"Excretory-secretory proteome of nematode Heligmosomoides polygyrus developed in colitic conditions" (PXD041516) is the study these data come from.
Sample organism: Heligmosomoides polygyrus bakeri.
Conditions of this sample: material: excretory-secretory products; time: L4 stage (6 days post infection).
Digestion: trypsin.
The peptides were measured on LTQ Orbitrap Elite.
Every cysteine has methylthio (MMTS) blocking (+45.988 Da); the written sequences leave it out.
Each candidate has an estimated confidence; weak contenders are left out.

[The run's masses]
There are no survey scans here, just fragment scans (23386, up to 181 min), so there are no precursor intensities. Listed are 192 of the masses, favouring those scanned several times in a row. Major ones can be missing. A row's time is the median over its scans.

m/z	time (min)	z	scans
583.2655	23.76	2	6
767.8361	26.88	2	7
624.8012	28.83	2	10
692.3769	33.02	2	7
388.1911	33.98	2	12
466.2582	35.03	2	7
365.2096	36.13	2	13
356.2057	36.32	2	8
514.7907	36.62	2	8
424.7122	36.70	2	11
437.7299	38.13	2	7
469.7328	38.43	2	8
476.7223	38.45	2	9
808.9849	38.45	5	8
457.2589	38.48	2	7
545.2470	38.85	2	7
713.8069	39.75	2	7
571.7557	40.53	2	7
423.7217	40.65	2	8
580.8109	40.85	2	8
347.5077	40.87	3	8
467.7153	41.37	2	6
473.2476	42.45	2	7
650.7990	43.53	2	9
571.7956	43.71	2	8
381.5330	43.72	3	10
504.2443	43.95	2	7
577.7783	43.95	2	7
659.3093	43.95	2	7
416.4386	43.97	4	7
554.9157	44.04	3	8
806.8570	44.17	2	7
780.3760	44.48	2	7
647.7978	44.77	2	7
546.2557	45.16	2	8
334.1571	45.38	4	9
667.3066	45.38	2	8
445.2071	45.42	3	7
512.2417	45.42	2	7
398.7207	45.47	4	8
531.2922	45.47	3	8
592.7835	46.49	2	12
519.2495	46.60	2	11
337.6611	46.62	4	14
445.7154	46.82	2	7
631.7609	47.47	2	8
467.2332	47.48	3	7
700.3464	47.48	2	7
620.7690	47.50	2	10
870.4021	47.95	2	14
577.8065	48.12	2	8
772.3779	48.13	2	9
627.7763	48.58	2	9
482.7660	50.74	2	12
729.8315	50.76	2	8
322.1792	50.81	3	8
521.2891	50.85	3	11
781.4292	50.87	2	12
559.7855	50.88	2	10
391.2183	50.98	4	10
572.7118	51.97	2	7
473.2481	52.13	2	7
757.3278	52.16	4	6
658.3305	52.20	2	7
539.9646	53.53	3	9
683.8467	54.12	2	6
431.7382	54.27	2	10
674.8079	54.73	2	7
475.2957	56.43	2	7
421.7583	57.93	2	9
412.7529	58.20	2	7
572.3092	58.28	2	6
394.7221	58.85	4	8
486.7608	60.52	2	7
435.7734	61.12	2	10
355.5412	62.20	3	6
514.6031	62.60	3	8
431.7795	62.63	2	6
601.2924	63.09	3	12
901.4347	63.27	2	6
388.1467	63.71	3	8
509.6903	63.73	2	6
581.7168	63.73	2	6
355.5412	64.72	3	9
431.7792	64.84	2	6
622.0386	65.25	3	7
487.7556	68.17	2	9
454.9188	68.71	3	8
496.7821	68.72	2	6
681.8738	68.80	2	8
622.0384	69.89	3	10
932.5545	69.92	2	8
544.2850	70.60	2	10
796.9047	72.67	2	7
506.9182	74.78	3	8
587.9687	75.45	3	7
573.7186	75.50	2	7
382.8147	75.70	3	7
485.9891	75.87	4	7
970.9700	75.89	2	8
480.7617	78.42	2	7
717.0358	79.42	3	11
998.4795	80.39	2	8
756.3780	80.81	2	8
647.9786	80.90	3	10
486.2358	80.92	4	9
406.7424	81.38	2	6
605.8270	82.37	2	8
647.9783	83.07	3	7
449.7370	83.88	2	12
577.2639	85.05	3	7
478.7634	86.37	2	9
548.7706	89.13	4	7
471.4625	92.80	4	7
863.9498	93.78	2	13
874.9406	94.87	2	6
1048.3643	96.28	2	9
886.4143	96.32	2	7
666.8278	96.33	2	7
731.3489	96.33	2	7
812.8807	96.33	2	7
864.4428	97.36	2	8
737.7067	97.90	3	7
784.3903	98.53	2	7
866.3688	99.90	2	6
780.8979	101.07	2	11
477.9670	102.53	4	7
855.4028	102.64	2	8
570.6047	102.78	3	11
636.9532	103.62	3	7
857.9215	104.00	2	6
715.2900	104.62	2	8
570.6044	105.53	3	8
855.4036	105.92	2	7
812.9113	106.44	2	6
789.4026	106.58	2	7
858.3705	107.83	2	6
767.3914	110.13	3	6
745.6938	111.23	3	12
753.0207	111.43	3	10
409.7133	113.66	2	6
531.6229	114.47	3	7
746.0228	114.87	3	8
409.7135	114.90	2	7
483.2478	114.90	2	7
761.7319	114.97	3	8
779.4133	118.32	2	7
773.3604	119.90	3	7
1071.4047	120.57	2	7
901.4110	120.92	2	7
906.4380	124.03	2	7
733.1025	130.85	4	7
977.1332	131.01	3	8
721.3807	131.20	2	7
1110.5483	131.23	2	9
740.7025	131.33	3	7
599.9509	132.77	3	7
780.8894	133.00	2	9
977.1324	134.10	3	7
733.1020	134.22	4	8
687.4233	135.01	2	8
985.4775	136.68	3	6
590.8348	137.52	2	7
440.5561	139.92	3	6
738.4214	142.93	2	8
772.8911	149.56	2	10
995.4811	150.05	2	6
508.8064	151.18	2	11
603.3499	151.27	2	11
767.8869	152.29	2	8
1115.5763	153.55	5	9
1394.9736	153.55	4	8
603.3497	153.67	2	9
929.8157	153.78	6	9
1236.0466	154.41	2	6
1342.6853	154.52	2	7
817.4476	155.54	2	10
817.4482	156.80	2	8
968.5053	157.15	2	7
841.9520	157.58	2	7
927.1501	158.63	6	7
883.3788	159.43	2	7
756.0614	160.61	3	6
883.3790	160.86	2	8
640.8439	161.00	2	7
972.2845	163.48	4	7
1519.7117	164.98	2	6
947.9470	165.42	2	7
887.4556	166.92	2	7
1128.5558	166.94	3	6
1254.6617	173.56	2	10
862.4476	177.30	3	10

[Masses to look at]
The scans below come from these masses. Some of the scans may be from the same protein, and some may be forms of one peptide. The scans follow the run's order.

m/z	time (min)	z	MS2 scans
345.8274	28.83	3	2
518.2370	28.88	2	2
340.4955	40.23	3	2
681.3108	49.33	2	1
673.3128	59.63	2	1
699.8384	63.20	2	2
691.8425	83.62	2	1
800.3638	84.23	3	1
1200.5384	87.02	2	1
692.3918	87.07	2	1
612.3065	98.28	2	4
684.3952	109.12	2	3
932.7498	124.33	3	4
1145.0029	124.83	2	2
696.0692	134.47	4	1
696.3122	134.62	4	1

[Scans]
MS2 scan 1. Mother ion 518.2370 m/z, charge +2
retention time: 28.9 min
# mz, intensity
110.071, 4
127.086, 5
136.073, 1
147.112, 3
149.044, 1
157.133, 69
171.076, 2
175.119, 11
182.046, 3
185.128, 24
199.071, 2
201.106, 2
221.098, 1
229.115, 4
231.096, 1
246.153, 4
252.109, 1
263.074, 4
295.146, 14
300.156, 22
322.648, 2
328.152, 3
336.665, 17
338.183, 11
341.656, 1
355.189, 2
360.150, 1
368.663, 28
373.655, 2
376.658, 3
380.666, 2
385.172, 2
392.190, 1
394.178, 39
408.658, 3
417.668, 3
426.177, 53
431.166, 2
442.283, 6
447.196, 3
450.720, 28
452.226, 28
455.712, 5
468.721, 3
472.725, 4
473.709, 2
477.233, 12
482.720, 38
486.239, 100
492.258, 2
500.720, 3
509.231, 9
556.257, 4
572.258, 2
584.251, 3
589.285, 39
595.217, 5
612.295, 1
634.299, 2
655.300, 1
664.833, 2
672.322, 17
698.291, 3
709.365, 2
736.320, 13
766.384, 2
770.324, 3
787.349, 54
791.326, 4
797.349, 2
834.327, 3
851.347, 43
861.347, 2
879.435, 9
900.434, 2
First choice: ALDM(+15.99)HNYR - very likely / AIDM(+15.99)HNYR - long shot
Source protein: Venom allergen/ancylostoma secreted protein-like 9 (G4XWX8)
Fragment annotation (top candidate):
110.071	imm H
157.133	a2
175.119	y1
185.128	b2
252.109	HN internal
295.146	y4++
300.156	b3
336.665	y5-CH4SO++
338.183	y2
360.150	y5-NH3++
368.663	y5++
394.178	y6-CH4SO++
417.668	y6-NH3++
426.177	y6++
447.196	b4
450.720	y7-CH4SO++
452.226	y3
473.709	y7-H2O++
482.720	y7++
486.239	precursor-CH4SO++
509.231	precursor-H2O++
556.257	a5
572.258	y4-NH3
584.251	b5
589.285	y4
634.299	b6-CH4SO
672.322	y5-CH4SO
698.291	b6
736.320	y5
787.349	y6-CH4SO
834.327	y6-NH3
851.347	y6
900.434	y7-CH4SO

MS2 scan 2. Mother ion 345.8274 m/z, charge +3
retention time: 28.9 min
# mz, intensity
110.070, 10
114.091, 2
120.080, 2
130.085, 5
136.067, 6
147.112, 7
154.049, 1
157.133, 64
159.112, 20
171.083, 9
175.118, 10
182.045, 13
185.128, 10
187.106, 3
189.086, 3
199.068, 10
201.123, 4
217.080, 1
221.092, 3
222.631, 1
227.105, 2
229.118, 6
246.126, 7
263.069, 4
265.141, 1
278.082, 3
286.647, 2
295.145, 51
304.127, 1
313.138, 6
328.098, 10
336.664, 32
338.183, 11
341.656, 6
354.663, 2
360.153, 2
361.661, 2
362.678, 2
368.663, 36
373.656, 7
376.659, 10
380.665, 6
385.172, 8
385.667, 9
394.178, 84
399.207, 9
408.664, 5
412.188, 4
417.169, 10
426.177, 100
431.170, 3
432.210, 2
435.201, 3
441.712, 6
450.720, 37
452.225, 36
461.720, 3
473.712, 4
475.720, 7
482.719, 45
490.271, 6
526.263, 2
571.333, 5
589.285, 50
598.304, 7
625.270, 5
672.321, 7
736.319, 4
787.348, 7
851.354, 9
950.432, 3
Same neutral mass as scan 1, in a different charge state and at about the same time. Recurring here: that scan's y3, y4, y4++, y5, y5++, y6, y6++ and y7++.
First choice: ALDM(+15.99)HNYR - very likely / AIDM(+15.99)HNYR - long shot
Source protein: Venom allergen/ancylostoma secreted protein-like 9 (G4XWX8)
Fragment annotation (top candidate):
110.070	imm H
157.133	a2
175.118	y1
185.128	b2
201.123	LD-CO internal
229.118	LD internal
263.069	DM(+15.99) internal
295.145	y4++
336.664	y5-CH4SO++
338.183	y2
360.153	y5-NH3++
368.663	y5++
394.178	y6-CH4SO++
417.169	y6-H2O++
426.177	y6++
435.201	y3-NH3
450.720	y7-CH4SO++
452.225	y3
473.712	y7-H2O++
482.719	y7++
589.285	y4
672.321	y5-CH4SO
736.319	y5
787.348	y6-CH4SO
851.354	y6

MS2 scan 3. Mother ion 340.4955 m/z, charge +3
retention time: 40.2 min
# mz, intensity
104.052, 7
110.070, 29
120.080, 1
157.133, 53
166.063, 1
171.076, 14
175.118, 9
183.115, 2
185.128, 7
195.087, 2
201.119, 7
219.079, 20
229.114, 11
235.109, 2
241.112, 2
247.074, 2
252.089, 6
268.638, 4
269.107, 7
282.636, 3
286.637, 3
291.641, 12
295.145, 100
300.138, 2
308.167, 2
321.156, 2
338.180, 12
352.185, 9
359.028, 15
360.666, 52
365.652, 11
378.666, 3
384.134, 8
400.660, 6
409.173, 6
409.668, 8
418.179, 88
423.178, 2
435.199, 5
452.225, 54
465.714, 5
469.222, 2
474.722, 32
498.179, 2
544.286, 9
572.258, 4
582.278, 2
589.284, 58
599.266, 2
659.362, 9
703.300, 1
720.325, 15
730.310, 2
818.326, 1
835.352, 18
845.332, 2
Against scan 1, the neutral mass is about 15.99 Da lighter. The peaks in common include scan 1's b2, y1, y2, y3, y4 and y4++. Shifted by that mass, divided by the ion's charge: scan 1's y5 to 720.325, y5++ to 360.666, y6 to 835.352, y6++ to 418.179, y7++ to 474.722.
First choice: ALDMHNYR - very likely / AIDMHNYR - long shot
Source protein: Venom allergen/ancylostoma secreted protein-like 9 (G4XWX8)
Fragment annotation (top candidate):
104.052	imm M
110.070	imm H
157.133	a2
175.118	y1
185.128	b2
219.079	DM-CO internal
241.112	MH-CO internal
247.074	DM internal
269.107	MH internal
295.145	y4++
321.156	y2-NH3
338.180	y2
360.666	y5++
384.134	DMH internal
409.173	y6-H2O++
409.668	y6-NH3++
418.179	y6++
435.199	y3-NH3
452.225	y3
465.714	y7-H2O++
474.722	y7++
498.179	DMHN internal
572.258	y4-NH3
589.284	y4
703.300	y5-NH3
720.325	y5
818.326	y6-NH3
835.352	y6

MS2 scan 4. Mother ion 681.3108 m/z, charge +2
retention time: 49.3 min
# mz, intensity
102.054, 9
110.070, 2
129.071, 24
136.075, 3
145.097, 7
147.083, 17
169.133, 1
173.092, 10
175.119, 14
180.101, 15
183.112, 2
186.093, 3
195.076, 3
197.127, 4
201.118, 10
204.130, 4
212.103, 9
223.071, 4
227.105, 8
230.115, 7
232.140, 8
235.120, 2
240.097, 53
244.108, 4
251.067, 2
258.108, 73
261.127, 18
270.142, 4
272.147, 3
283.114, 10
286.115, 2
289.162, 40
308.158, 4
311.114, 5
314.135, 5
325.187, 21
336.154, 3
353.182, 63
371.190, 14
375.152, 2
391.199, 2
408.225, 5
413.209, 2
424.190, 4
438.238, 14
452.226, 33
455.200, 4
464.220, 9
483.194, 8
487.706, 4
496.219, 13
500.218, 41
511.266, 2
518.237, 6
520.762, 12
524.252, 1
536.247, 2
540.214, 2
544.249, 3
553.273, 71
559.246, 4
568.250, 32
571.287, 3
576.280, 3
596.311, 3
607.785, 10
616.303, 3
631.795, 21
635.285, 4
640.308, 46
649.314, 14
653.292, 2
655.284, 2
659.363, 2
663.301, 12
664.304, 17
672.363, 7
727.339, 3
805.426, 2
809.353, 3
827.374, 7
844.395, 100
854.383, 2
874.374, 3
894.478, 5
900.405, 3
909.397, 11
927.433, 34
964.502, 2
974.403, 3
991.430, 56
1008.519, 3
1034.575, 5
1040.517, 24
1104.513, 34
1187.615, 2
First choice: EQIM(+15.99)YQTYGGR - near certain
Source protein: Venom allergen/ancylostoma secreted protein-like 9 (G4XWX8)
Fragment annotation:
102.054	a1
136.075	imm Y
175.119	y1
230.115	a2
232.140	y2
240.097	b2-H2O
258.108	b2
261.127	IM(+15.99) internal
289.162	y3
353.182	b3-H2O
371.190	b3
424.190	IM(+15.99)Y internal
452.226	y4
464.220	y8-CH4SO++
487.706	y8-NH3++
496.219	y8++
500.218	b4-H2O
536.247	y5-NH3
540.214	M(+15.99)YQT internal
544.249	y9-NH3++
553.273	y5
607.785	y10-H2O++
649.314	precursor-CH4SO++
664.304	y6-NH3
809.353	b6
827.374	y7-NH3
844.395	y7
927.433	y8-CH4SO
974.403	y8-NH3
991.430	y8
1040.517	y9-CH4SO
1104.513	y9

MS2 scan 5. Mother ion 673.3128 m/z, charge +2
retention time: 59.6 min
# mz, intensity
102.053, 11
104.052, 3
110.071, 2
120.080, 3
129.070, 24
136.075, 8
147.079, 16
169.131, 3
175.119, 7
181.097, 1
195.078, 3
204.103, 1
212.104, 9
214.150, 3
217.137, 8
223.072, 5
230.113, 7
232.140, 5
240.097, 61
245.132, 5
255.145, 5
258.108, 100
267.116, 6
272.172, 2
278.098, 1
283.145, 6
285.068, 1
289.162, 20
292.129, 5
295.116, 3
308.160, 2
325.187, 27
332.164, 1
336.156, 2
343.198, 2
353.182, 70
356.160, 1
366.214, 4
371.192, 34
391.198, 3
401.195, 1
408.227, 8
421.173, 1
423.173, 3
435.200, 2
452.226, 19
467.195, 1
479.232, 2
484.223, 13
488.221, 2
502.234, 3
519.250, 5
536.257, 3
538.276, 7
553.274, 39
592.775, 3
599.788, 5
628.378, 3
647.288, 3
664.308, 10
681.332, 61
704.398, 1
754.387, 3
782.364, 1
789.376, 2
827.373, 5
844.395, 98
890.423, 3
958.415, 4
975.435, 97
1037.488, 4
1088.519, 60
Against scan 4, the neutral mass is about 16.00 Da lighter. Recurring here: scan 4's b2, b3, y1, y2, y3, y4, y5 and y7. Moved by the same mass, divided by the ion's charge: that scan's y8 to 975.435, y8++ to 488.221, y9 to 1088.519.
First choice: EQIMYQTYGGR - near certain
Source protein: Venom allergen/ancylostoma secreted protein-like 9 (G4XWX8)
Fragment annotation:
102.053	a1
104.052	imm M
136.075	imm Y
175.119	y1
217.137	IM-CO internal
230.113	a2
232.140	y2
240.097	b2-H2O
245.132	IM internal
258.108	b2
289.162	y3
292.129	YQ internal
332.164	y6-H2O++
343.198	a3
353.182	b3-H2O
371.192	b3
435.200	y4-NH3
452.226	y4
484.223	b4-H2O
488.221	y8++
502.234	b4
536.257	QIMY internal
553.274	y5
599.788	y10-H2O++
647.288	b5-H2O
664.308	precursor-H2O++
681.332	y6
827.373	y7-NH3
844.395	y7
958.415	y8-NH3
975.435	y8
1088.519	y9

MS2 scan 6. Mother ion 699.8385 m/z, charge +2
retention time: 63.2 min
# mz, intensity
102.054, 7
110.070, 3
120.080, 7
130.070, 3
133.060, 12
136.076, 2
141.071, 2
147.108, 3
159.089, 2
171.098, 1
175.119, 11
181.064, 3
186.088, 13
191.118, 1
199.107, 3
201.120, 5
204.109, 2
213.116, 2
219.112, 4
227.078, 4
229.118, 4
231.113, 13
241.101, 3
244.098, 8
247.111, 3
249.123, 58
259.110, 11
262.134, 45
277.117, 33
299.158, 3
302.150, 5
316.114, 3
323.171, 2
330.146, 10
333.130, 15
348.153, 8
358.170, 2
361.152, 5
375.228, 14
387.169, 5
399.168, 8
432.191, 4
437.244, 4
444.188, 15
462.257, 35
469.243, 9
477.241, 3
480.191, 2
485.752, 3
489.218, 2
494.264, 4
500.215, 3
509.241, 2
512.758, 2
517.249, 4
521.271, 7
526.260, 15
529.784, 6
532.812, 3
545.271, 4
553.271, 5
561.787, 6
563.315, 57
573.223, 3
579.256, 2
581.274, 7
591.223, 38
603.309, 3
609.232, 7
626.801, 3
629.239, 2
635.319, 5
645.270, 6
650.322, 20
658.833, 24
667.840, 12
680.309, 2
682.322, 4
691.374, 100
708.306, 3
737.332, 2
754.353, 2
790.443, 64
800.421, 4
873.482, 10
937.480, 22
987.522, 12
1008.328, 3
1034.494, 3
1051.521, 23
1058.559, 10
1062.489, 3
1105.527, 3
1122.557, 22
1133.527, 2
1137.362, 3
First choice: EFANM(+15.99)VQTSISR - near certain
Source protein: Venom allergen/ancylostoma secreted protein-like 9 (G4XWX8)
Fragment annotation:
102.054	a1
120.080	imm F
175.119	y1
186.088	AN internal
191.118	FA-CO internal
219.112	FA internal
247.111	M(+15.99)V internal
249.123	a2
259.110	b2-H2O
277.117	b2
330.146	b3-H2O
348.153	b3
361.152	NM(+15.99)V internal
375.228	y3
432.191	ANM(+15.99)V internal
437.244	y8-CH4SO++
444.188	b4-H2O
469.243	y8++
480.191	FANM(+15.99) internal
494.264	y9-CH4SO++
517.249	y9-H2O++
526.260	y9++
529.784	y10-CH4SO++
553.271	y10-NH3++
561.787	y10++
563.315	y5
591.223	b5-H2O
609.232	b5
626.801	y11-NH3++
635.319	y11++
667.840	precursor-CH4SO++
680.309	a6
691.374	y6
708.306	b6
790.443	y7
873.482	y8-CH4SO
937.480	y8
987.522	y9-CH4SO
1034.494	y9-NH3
1051.521	y9
1058.559	y10-CH4SO
1105.527	y10-NH3
1122.557	y10

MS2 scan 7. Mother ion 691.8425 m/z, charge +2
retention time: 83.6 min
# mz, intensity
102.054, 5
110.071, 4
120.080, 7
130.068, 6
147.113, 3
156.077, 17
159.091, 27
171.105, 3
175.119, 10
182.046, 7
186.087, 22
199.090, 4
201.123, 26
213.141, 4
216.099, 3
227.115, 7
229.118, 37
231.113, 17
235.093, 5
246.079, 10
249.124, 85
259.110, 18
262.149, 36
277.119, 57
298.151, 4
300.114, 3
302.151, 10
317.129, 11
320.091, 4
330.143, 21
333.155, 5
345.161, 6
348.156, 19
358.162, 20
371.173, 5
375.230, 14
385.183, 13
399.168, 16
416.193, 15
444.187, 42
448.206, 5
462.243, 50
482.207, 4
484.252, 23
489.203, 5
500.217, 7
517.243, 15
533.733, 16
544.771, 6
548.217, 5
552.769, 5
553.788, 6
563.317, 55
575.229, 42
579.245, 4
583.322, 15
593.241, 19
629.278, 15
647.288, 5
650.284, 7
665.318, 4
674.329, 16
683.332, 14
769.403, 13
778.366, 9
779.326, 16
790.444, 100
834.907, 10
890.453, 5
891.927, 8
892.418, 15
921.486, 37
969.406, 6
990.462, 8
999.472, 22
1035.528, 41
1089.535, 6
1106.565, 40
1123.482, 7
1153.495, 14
Relative to scan 6, the neutral mass is about 15.99 Da lighter. The peaks in common include scan 6's b2, b3, y1, y5 and y7. Shifted by that mass, divided by the ion's charge: that scan's b5 to 593.241, y8 to 921.486, y9 to 1035.528, y10 to 1106.565, y10++ to 553.788.
First choice: EFANMVQTSISR - near certain
Source protein: Venom allergen/ancylostoma secreted protein-like 9 (G4XWX8)
Fragment annotation:
102.054	a1
120.080	imm F
175.119	y1
186.087	AN internal
201.123	SI internal
249.124	a2
259.110	b2-H2O
262.149	y2
277.119	b2
317.129	ANM internal
330.143	b3-H2O
333.155	FAN internal
345.161	NMV internal
348.156	b3
444.187	b4-H2O
553.788	y10++
563.317	y5
575.229	b5-H2O
593.241	b5
683.332	precursor-NH3++
790.444	y7
921.486	y8
1035.528	y9
1089.535	y10-NH3
1106.565	y10

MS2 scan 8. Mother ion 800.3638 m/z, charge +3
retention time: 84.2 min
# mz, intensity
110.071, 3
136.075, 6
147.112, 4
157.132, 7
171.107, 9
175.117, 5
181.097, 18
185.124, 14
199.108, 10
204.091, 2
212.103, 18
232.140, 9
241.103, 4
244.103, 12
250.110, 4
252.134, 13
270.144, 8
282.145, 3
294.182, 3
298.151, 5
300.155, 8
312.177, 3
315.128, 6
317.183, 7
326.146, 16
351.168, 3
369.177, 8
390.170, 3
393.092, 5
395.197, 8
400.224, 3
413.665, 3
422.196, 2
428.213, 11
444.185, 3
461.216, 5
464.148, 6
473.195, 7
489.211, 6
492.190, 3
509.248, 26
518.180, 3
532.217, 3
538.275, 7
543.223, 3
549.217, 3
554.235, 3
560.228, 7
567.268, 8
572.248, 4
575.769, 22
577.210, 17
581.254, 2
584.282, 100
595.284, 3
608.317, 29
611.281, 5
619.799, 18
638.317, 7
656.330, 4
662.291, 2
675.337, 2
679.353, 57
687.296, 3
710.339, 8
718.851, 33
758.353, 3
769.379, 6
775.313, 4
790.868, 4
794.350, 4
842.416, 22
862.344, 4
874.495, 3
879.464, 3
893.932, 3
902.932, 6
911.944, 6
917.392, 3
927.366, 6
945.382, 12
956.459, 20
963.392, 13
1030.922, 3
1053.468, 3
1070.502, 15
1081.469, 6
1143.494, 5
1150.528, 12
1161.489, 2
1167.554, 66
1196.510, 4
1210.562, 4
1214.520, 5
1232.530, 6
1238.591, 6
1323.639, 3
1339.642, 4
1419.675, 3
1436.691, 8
First choice: LADQCPTSTPTAPNNYAVNYGR - near certain
Source protein: Venom allergen/ancylostoma secreted protein-like 9 (G4XWX8)
Fragment annotation:
136.075	imm Y
157.132	a2
175.117	y1
181.097	PT-H2O internal
199.108	PT internal
212.103	PN internal
232.140	y2
252.134	PTA-H2O internal
270.144	PTA internal
282.145	b3-H2O
300.155	b3
315.128	ADQ internal
326.146	PNN internal
393.092	DQC internal
428.213	b4
489.211	PNNY internal
509.248	y4
549.217	a5
575.769	y10-NH3++
577.210	b5
584.282	y10++
595.284	PTAPNN internal
608.317	y5
611.281	y11-NH3++
619.799	y11++
679.353	y6
710.339	y13-NH3++
718.851	y13++
769.379	y14++
775.313	b7
842.416	y7
862.344	b8
902.932	y17-H2O++
911.944	y17++
945.382	b9-H2O
956.459	y8
963.392	b9
1053.468	y9-NH3
1070.502	y9
1143.494	y21++
1150.528	y10-NH3
1161.489	b11
1167.554	y10
1214.520	b12-H2O
1232.530	b12
1238.591	y11
1339.642	y12
1419.675	y13-NH3
1436.691	y13

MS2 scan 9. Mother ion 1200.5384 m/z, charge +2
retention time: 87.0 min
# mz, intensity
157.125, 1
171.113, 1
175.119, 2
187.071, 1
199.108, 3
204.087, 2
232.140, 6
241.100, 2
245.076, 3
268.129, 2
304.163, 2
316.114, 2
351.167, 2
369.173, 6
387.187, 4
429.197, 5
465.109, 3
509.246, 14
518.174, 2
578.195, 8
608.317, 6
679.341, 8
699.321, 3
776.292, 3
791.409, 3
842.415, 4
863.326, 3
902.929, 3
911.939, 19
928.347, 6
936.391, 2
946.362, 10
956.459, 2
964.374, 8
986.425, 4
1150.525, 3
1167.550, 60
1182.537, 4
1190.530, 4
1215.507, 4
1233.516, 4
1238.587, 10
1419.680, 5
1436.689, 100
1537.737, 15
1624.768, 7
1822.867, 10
Against scan 8, the neutral mass is about 0.99 Da heavier. Recurring here: that scan's y4, y5, y7, y8, y10, y11, y13 and y17++. Shifted by that mass: that scan's b4 to 429.197, b5 to 578.195, b7 to 776.292, b8 to 863.326, b9 to 964.374.
First choice: LADQ(+0.98)CPTSTPTAPNNYAVNYGR - very likely
Source protein: Venom allergen/ancylostoma secreted protein-like 9 (G4XWX8)
Fragment annotation:
171.113	AV internal
175.119	y1
187.071	AD internal
199.108	PT internal
232.140	y2
245.076	DQ(+0.98) internal
316.114	ADQ(+0.98) internal
387.187	PTST internal
429.197	b4
465.109	ADQ(+0.98)C internal
509.246	y4
578.195	b5
608.317	y5
776.292	b7
842.415	y7
863.326	b8
902.929	y17-H2O++
911.939	y17++
946.362	b9-H2O
956.459	y8
964.374	b9
1150.525	y10-NH3
1167.550	y10
1215.507	b12-H2O
1233.516	b12
1238.587	y11
1436.689	y13
1537.737	y14
1624.768	y15
1822.867	y17

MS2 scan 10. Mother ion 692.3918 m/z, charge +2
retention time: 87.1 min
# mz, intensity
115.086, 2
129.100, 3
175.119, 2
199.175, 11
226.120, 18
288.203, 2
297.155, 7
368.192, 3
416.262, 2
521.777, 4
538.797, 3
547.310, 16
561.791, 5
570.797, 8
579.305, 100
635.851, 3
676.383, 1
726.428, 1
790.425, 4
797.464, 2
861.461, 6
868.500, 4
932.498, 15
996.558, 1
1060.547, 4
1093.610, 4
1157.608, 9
First choice: LLPQAANM(+15.99)LQLR - near certain
Source protein: Venom allergen/ancylostoma secreted protein-like 9 (G4XWX8)
Fragment annotation:
175.119	y1
226.120	PQ internal
288.203	y2
297.155	PQA internal
368.192	PQAA internal
416.262	y3
547.310	y10-CH4SO++
570.797	y10-NH3++
579.305	y10++
635.851	y11++
676.383	y5
726.428	y6-CH4SO
790.425	y6
797.464	y7-CH4SO
861.461	y7
868.500	y8-CH4SO
932.498	y8
996.558	y9-CH4SO
1093.610	y10-CH4SO
1157.608	y10

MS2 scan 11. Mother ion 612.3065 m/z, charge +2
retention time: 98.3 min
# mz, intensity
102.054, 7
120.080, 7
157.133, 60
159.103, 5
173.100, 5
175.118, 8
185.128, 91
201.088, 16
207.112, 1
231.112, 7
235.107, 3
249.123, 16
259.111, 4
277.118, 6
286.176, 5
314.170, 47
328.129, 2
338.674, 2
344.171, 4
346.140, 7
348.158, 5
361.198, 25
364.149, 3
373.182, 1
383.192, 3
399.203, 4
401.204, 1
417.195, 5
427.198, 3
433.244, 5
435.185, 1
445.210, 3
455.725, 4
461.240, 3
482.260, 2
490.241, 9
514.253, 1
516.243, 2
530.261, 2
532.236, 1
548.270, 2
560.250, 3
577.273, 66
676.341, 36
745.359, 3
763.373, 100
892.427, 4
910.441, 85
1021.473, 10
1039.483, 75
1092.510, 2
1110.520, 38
First choice: LAEFSVSEWR - near certain
Source protein: Venom allergen/ancylostoma secreted protein-like 9 (G4XWX8)
Fragment annotation:
102.054	imm E
120.080	imm F
157.133	a2
175.118	y1
185.128	b2
201.088	AE internal
207.112	FS-CO internal
235.107	FS internal
249.123	EF-CO internal
277.118	EF internal
286.176	a3
314.170	b3
338.674	y5++
344.171	y2-NH3
346.140	EFS-H2O internal
361.198	y2
364.149	EFS internal
373.182	y6-H2O++
433.244	a4
435.185	AEFS internal
455.725	y7++
461.240	b4
490.241	y3
530.261	b5-H2O
548.270	b5
560.250	y4-NH3
577.273	y4
676.341	y5
745.359	y6-H2O
763.373	y6
892.427	y7-H2O
910.441	y7
1021.473	y8-H2O
1039.483	y8
1092.510	y9-H2O
1110.520	y9

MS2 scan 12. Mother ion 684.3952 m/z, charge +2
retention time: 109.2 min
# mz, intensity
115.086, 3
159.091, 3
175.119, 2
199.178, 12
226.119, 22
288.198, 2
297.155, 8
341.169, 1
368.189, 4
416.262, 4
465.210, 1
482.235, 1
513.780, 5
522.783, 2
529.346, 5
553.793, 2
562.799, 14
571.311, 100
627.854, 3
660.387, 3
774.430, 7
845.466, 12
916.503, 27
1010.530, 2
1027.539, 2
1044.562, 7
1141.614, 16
Compared with scan 10, the neutral mass is about 15.99 Da lighter. Shared peaks include that scan's y1 and y3. Shifted by that mass: that scan's y5 to 660.387, y6 to 774.430, y7 to 845.466, y8 to 916.503, y10 to 1141.614.
First choice: LLPQAANMLQLR - near certain
Source protein: Venom allergen/ancylostoma secreted protein-like 9 (G4XWX8)
Fragment annotation:
175.119	y1
199.178	a2
226.119	PQ internal
297.155	PQA internal
416.262	y3
482.235	PQAAN internal
522.783	y9++
529.346	y4
562.799	y10-NH3++
571.311	y10++
627.854	y11++
660.387	y5
774.430	y6
845.466	y7
916.503	y8
1027.539	y9-NH3
1044.562	y9
1141.614	y10

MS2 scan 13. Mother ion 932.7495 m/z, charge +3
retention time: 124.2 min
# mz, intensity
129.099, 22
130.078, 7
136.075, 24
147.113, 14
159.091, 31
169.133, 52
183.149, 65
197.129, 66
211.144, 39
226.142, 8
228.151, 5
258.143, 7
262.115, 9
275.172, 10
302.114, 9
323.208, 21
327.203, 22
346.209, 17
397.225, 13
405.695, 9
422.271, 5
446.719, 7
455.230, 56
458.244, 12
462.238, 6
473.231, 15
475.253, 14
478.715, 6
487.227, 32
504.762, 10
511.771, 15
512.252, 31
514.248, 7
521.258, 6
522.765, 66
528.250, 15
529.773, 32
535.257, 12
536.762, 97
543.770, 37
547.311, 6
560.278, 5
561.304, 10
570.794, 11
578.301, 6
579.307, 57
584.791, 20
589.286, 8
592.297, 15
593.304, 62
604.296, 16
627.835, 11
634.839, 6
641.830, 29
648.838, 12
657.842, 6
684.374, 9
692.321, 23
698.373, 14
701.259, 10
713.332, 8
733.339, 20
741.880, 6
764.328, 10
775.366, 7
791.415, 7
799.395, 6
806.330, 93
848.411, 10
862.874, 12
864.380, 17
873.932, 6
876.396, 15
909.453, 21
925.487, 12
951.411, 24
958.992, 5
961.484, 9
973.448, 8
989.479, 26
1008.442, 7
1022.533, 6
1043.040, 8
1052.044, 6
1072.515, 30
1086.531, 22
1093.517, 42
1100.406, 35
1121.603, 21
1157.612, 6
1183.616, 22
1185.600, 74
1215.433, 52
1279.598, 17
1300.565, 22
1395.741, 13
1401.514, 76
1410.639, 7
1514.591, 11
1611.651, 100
First choice: VPPKPENM(+15.99)YLPIWDCSMEEEAQK - near certain
Source protein: Venom allergen/ancylostoma secreted protein-like 9 (G4XWX8)
Fragment annotation:
136.075	imm Y
147.113	y1
159.091	imm W
169.133	a2
183.149	LP-CO internal
197.129	b2
211.144	LP internal
258.143	y2-NH3
275.172	y2
302.114	WD internal
323.208	PPK internal
346.209	y3
397.225	PIW internal
446.719	b8-NH3++
455.230	b8++
475.253	y4
512.252	PIWD internal
528.250	b9-NH3++
536.762	b9++
584.791	b10-NH3++
593.304	b10++
604.296	y5
641.830	b11++
698.373	b12++
701.259	y11++
713.332	PKPENM(+15.99) internal
733.339	y6
764.328	PENM(+15.99)YL internal
791.415	b13++
806.330	y13++
862.874	y14++
864.380	y7
909.453	b8
951.411	y8
1072.515	b9
1100.406	y9
1121.603	b10-CH4SO
1157.612	a10
1185.600	b10
1215.433	y10
1300.565	y21++
1395.741	b12
1401.514	y11
1514.591	y12
1611.651	y13

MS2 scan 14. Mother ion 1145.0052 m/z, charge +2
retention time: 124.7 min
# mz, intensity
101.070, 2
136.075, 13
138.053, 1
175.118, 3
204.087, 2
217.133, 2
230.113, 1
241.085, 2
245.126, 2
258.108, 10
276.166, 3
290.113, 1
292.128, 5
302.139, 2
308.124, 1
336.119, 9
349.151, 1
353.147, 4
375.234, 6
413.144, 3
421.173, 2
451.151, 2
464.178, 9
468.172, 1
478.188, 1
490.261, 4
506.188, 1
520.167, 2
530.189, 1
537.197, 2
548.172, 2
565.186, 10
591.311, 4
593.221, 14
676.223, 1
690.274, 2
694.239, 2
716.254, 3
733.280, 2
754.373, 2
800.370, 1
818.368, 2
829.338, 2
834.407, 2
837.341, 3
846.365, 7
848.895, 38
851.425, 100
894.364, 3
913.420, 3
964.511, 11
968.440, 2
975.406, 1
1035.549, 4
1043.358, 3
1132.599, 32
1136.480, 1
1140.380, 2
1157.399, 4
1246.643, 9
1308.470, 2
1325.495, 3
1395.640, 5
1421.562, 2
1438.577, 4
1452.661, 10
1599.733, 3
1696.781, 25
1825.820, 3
First choice: DGYQEPFGCNPALPYTDVTR - near certain
Source protein: Venom allergen/ancylostoma secreted protein-like 9 (G4XWX8)
Fragment annotation:
101.070	imm Q
136.075	imm Y
175.118	y1
230.113	QE-CO internal
258.108	QE internal
276.166	y2
292.128	YQ internal
308.124	a3
336.119	b3
349.151	GYQ internal
375.234	y3
421.173	YQE internal
464.178	b4
490.261	y4
565.186	PFGCN internal
591.311	y5
593.221	b5
690.274	b6
754.373	y6
800.370	y14++
834.407	y7-NH3
837.341	b7
848.895	y15++
851.425	y7
894.364	b8
913.420	y16++
964.511	y8
968.440	y17-H2O++
1035.549	y9
1043.358	b9
1132.599	y10
1136.480	precursor-NH3++
1140.380	b10-NH3
1157.399	b10
1246.643	y11
1308.470	b12-NH3
1325.495	b12
1395.640	y12
1421.562	b13-NH3
1438.577	b13
1452.661	y13
1599.733	y14
1696.781	y15
1825.820	y16

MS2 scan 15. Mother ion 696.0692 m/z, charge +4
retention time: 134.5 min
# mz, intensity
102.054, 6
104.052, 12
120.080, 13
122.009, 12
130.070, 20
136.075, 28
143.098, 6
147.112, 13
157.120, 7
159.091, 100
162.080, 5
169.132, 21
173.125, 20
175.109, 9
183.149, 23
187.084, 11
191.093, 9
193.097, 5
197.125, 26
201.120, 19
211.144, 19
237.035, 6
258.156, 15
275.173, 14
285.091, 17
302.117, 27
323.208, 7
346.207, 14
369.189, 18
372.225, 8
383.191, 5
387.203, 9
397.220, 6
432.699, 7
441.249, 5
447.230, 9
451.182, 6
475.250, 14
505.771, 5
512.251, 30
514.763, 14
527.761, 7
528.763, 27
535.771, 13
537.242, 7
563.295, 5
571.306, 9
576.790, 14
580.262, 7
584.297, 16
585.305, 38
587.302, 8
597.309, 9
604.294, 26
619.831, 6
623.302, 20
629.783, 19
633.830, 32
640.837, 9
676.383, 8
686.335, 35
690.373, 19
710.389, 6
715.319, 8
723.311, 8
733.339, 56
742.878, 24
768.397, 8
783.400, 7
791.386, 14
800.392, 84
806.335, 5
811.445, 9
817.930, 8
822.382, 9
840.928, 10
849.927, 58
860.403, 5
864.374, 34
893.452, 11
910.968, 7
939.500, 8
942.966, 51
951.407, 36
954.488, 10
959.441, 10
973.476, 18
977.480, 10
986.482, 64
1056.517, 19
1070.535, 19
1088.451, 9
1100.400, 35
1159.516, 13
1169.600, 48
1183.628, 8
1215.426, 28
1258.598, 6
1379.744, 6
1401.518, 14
First choice: VPPKPENMYLPIWDCSMEEEAQK selected as M+1 - near certain
Source protein: Venom allergen/ancylostoma secreted protein-like 9 (G4XWX8)
Fragment annotation:
102.054	imm E
104.052	imm M
136.075	imm Y
147.112	y1
159.091	imm W
169.132	a2
183.149	LP-CO internal
197.125	b2
211.144	LP internal
237.035	CS internal
275.173	y2
323.208	PPK internal
346.207	y3
397.220	PIW internal
432.699	y7++
447.230	b8++
475.250	y4
512.251	PIWD internal
528.763	b9++
576.790	b10-NH3++
585.305	b10++
604.294	y5
633.830	b11++
690.373	b12++
715.319	y6-H2O
733.339	y6
783.400	b13++
806.335	y13++
840.928	b14++
864.374	y7
893.452	b8
951.407	y8
1056.517	b9
1100.400	y9
1169.600	b10
1215.426	y10
1379.744	b12
1401.518	y11

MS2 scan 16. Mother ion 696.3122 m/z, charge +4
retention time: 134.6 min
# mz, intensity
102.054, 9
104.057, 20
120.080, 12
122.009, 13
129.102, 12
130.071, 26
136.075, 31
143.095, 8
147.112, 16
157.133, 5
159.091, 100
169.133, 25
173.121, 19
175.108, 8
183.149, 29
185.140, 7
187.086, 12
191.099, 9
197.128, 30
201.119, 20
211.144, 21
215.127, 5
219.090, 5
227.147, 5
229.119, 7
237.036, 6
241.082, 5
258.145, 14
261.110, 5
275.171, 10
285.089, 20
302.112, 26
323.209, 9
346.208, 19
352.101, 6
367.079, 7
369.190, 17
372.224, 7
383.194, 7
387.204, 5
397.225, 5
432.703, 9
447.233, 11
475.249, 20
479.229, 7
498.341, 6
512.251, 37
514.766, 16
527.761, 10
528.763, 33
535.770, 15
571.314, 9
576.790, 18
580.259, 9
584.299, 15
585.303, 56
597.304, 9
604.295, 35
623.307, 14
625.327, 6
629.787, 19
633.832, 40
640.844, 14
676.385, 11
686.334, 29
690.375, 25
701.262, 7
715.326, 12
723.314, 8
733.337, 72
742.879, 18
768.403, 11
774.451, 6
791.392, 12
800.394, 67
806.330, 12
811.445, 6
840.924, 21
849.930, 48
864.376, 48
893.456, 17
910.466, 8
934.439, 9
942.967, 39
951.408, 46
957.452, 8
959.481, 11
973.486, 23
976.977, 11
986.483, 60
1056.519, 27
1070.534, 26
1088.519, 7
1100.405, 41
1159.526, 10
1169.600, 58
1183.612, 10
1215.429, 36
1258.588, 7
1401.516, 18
First choice: VPPKPENMYLPIWDCSMEEEAQK selected as M+2 - very likely
Source protein: Venom allergen/ancylostoma secreted protein-like 9 (G4XWX8)
Fragment annotation:
102.054	imm E
129.102	y1-H2O
136.075	imm Y
147.112	y1
159.091	imm W
169.133	a2
183.149	LP-CO internal
197.128	b2
211.144	LP internal
237.036	CS internal
258.145	y2-NH3
275.171	y2
302.112	WD internal
323.209	PPK internal
346.208	y3
397.225	PIW internal
447.233	b8++
475.249	y4
512.251	PIWD internal
528.763	b9++
576.790	b10-NH3++
585.303	b10++
604.295	y5
633.832	b11++
690.375	b12++
701.262	y11++
715.326	y6-H2O
733.337	y6
806.330	y13++
840.924	b14++
864.376	y7
893.456	b8
951.408	y8
1056.519	b9
1100.405	y9
1169.600	b10
1215.429	y10
1401.516	y11

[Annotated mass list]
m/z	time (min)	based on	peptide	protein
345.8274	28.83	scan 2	ALDM(+15.99)HNYR	Venom allergen/ancylostoma secreted protein-like 9 (G4XWX8)
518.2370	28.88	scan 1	ALDM(+15.99)HNYR	Venom allergen/ancylostoma secreted protein-like 9 (G4XWX8)
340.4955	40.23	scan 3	ALDMHNYR	Venom allergen/ancylostoma secreted protein-like 9 (G4XWX8)
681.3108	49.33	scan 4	EQIM(+15.99)YQTYGGR	Venom allergen/ancylostoma secreted protein-like 9 (G4XWX8)
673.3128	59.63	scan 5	EQIMYQTYGGR	Venom allergen/ancylostoma secreted protein-like 9 (G4XWX8)
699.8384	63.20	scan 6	EFANM(+15.99)VQTSISR	Venom allergen/ancylostoma secreted protein-like 9 (G4XWX8)
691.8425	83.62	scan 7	EFANMVQTSISR	Venom allergen/ancylostoma secreted protein-like 9 (G4XWX8)
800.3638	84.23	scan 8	LADQCPTSTPTAPNNYAVNYGR	Venom allergen/ancylostoma secreted protein-like 9 (G4XWX8)
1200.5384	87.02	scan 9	LADQ(+0.98)CPTSTPTAPNNYAVNYGR	Venom allergen/ancylostoma secreted protein-like 9 (G4XWX8)
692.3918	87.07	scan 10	LLPQAANM(+15.99)LQLR	Venom allergen/ancylostoma secreted protein-like 9 (G4XWX8)
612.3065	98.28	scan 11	LAEFSVSEWR	Venom allergen/ancylostoma secreted protein-like 9 (G4XWX8)
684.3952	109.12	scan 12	LLPQAANMLQLR	Venom allergen/ancylostoma secreted protein-like 9 (G4XWX8)
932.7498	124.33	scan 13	VPPKPENM(+15.99)YLPIWDCSMEEEAQK	Venom allergen/ancylostoma secreted protein-like 9 (G4XWX8)
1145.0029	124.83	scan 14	DGYQEPFGCNPALPYTDVTR	Venom allergen/ancylostoma secreted protein-like 9 (G4XWX8)
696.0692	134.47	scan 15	VPPKPENMYLPIWDCSMEEEAQK selected as M+1	Venom allergen/ancylostoma secreted protein-like 9 (G4XWX8)
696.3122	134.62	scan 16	VPPKPENMYLPIWDCSMEEEAQK selected as M+2	Venom allergen/ancylostoma secreted protein-like 9 (G4XWX8)

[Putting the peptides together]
- Scans 1, 2, 3, 4, 5, 6, 7, 8, 9, 10, 11, 12, 13, 14, 15 and 16: 8 peptides of Venom allergen/ancylostoma secreted protein-like 9 (G4XWX8). These scans cover residues 22-52, 67-111, 117-126, 146-157, 258-265 and 281-292 of its 443 residues.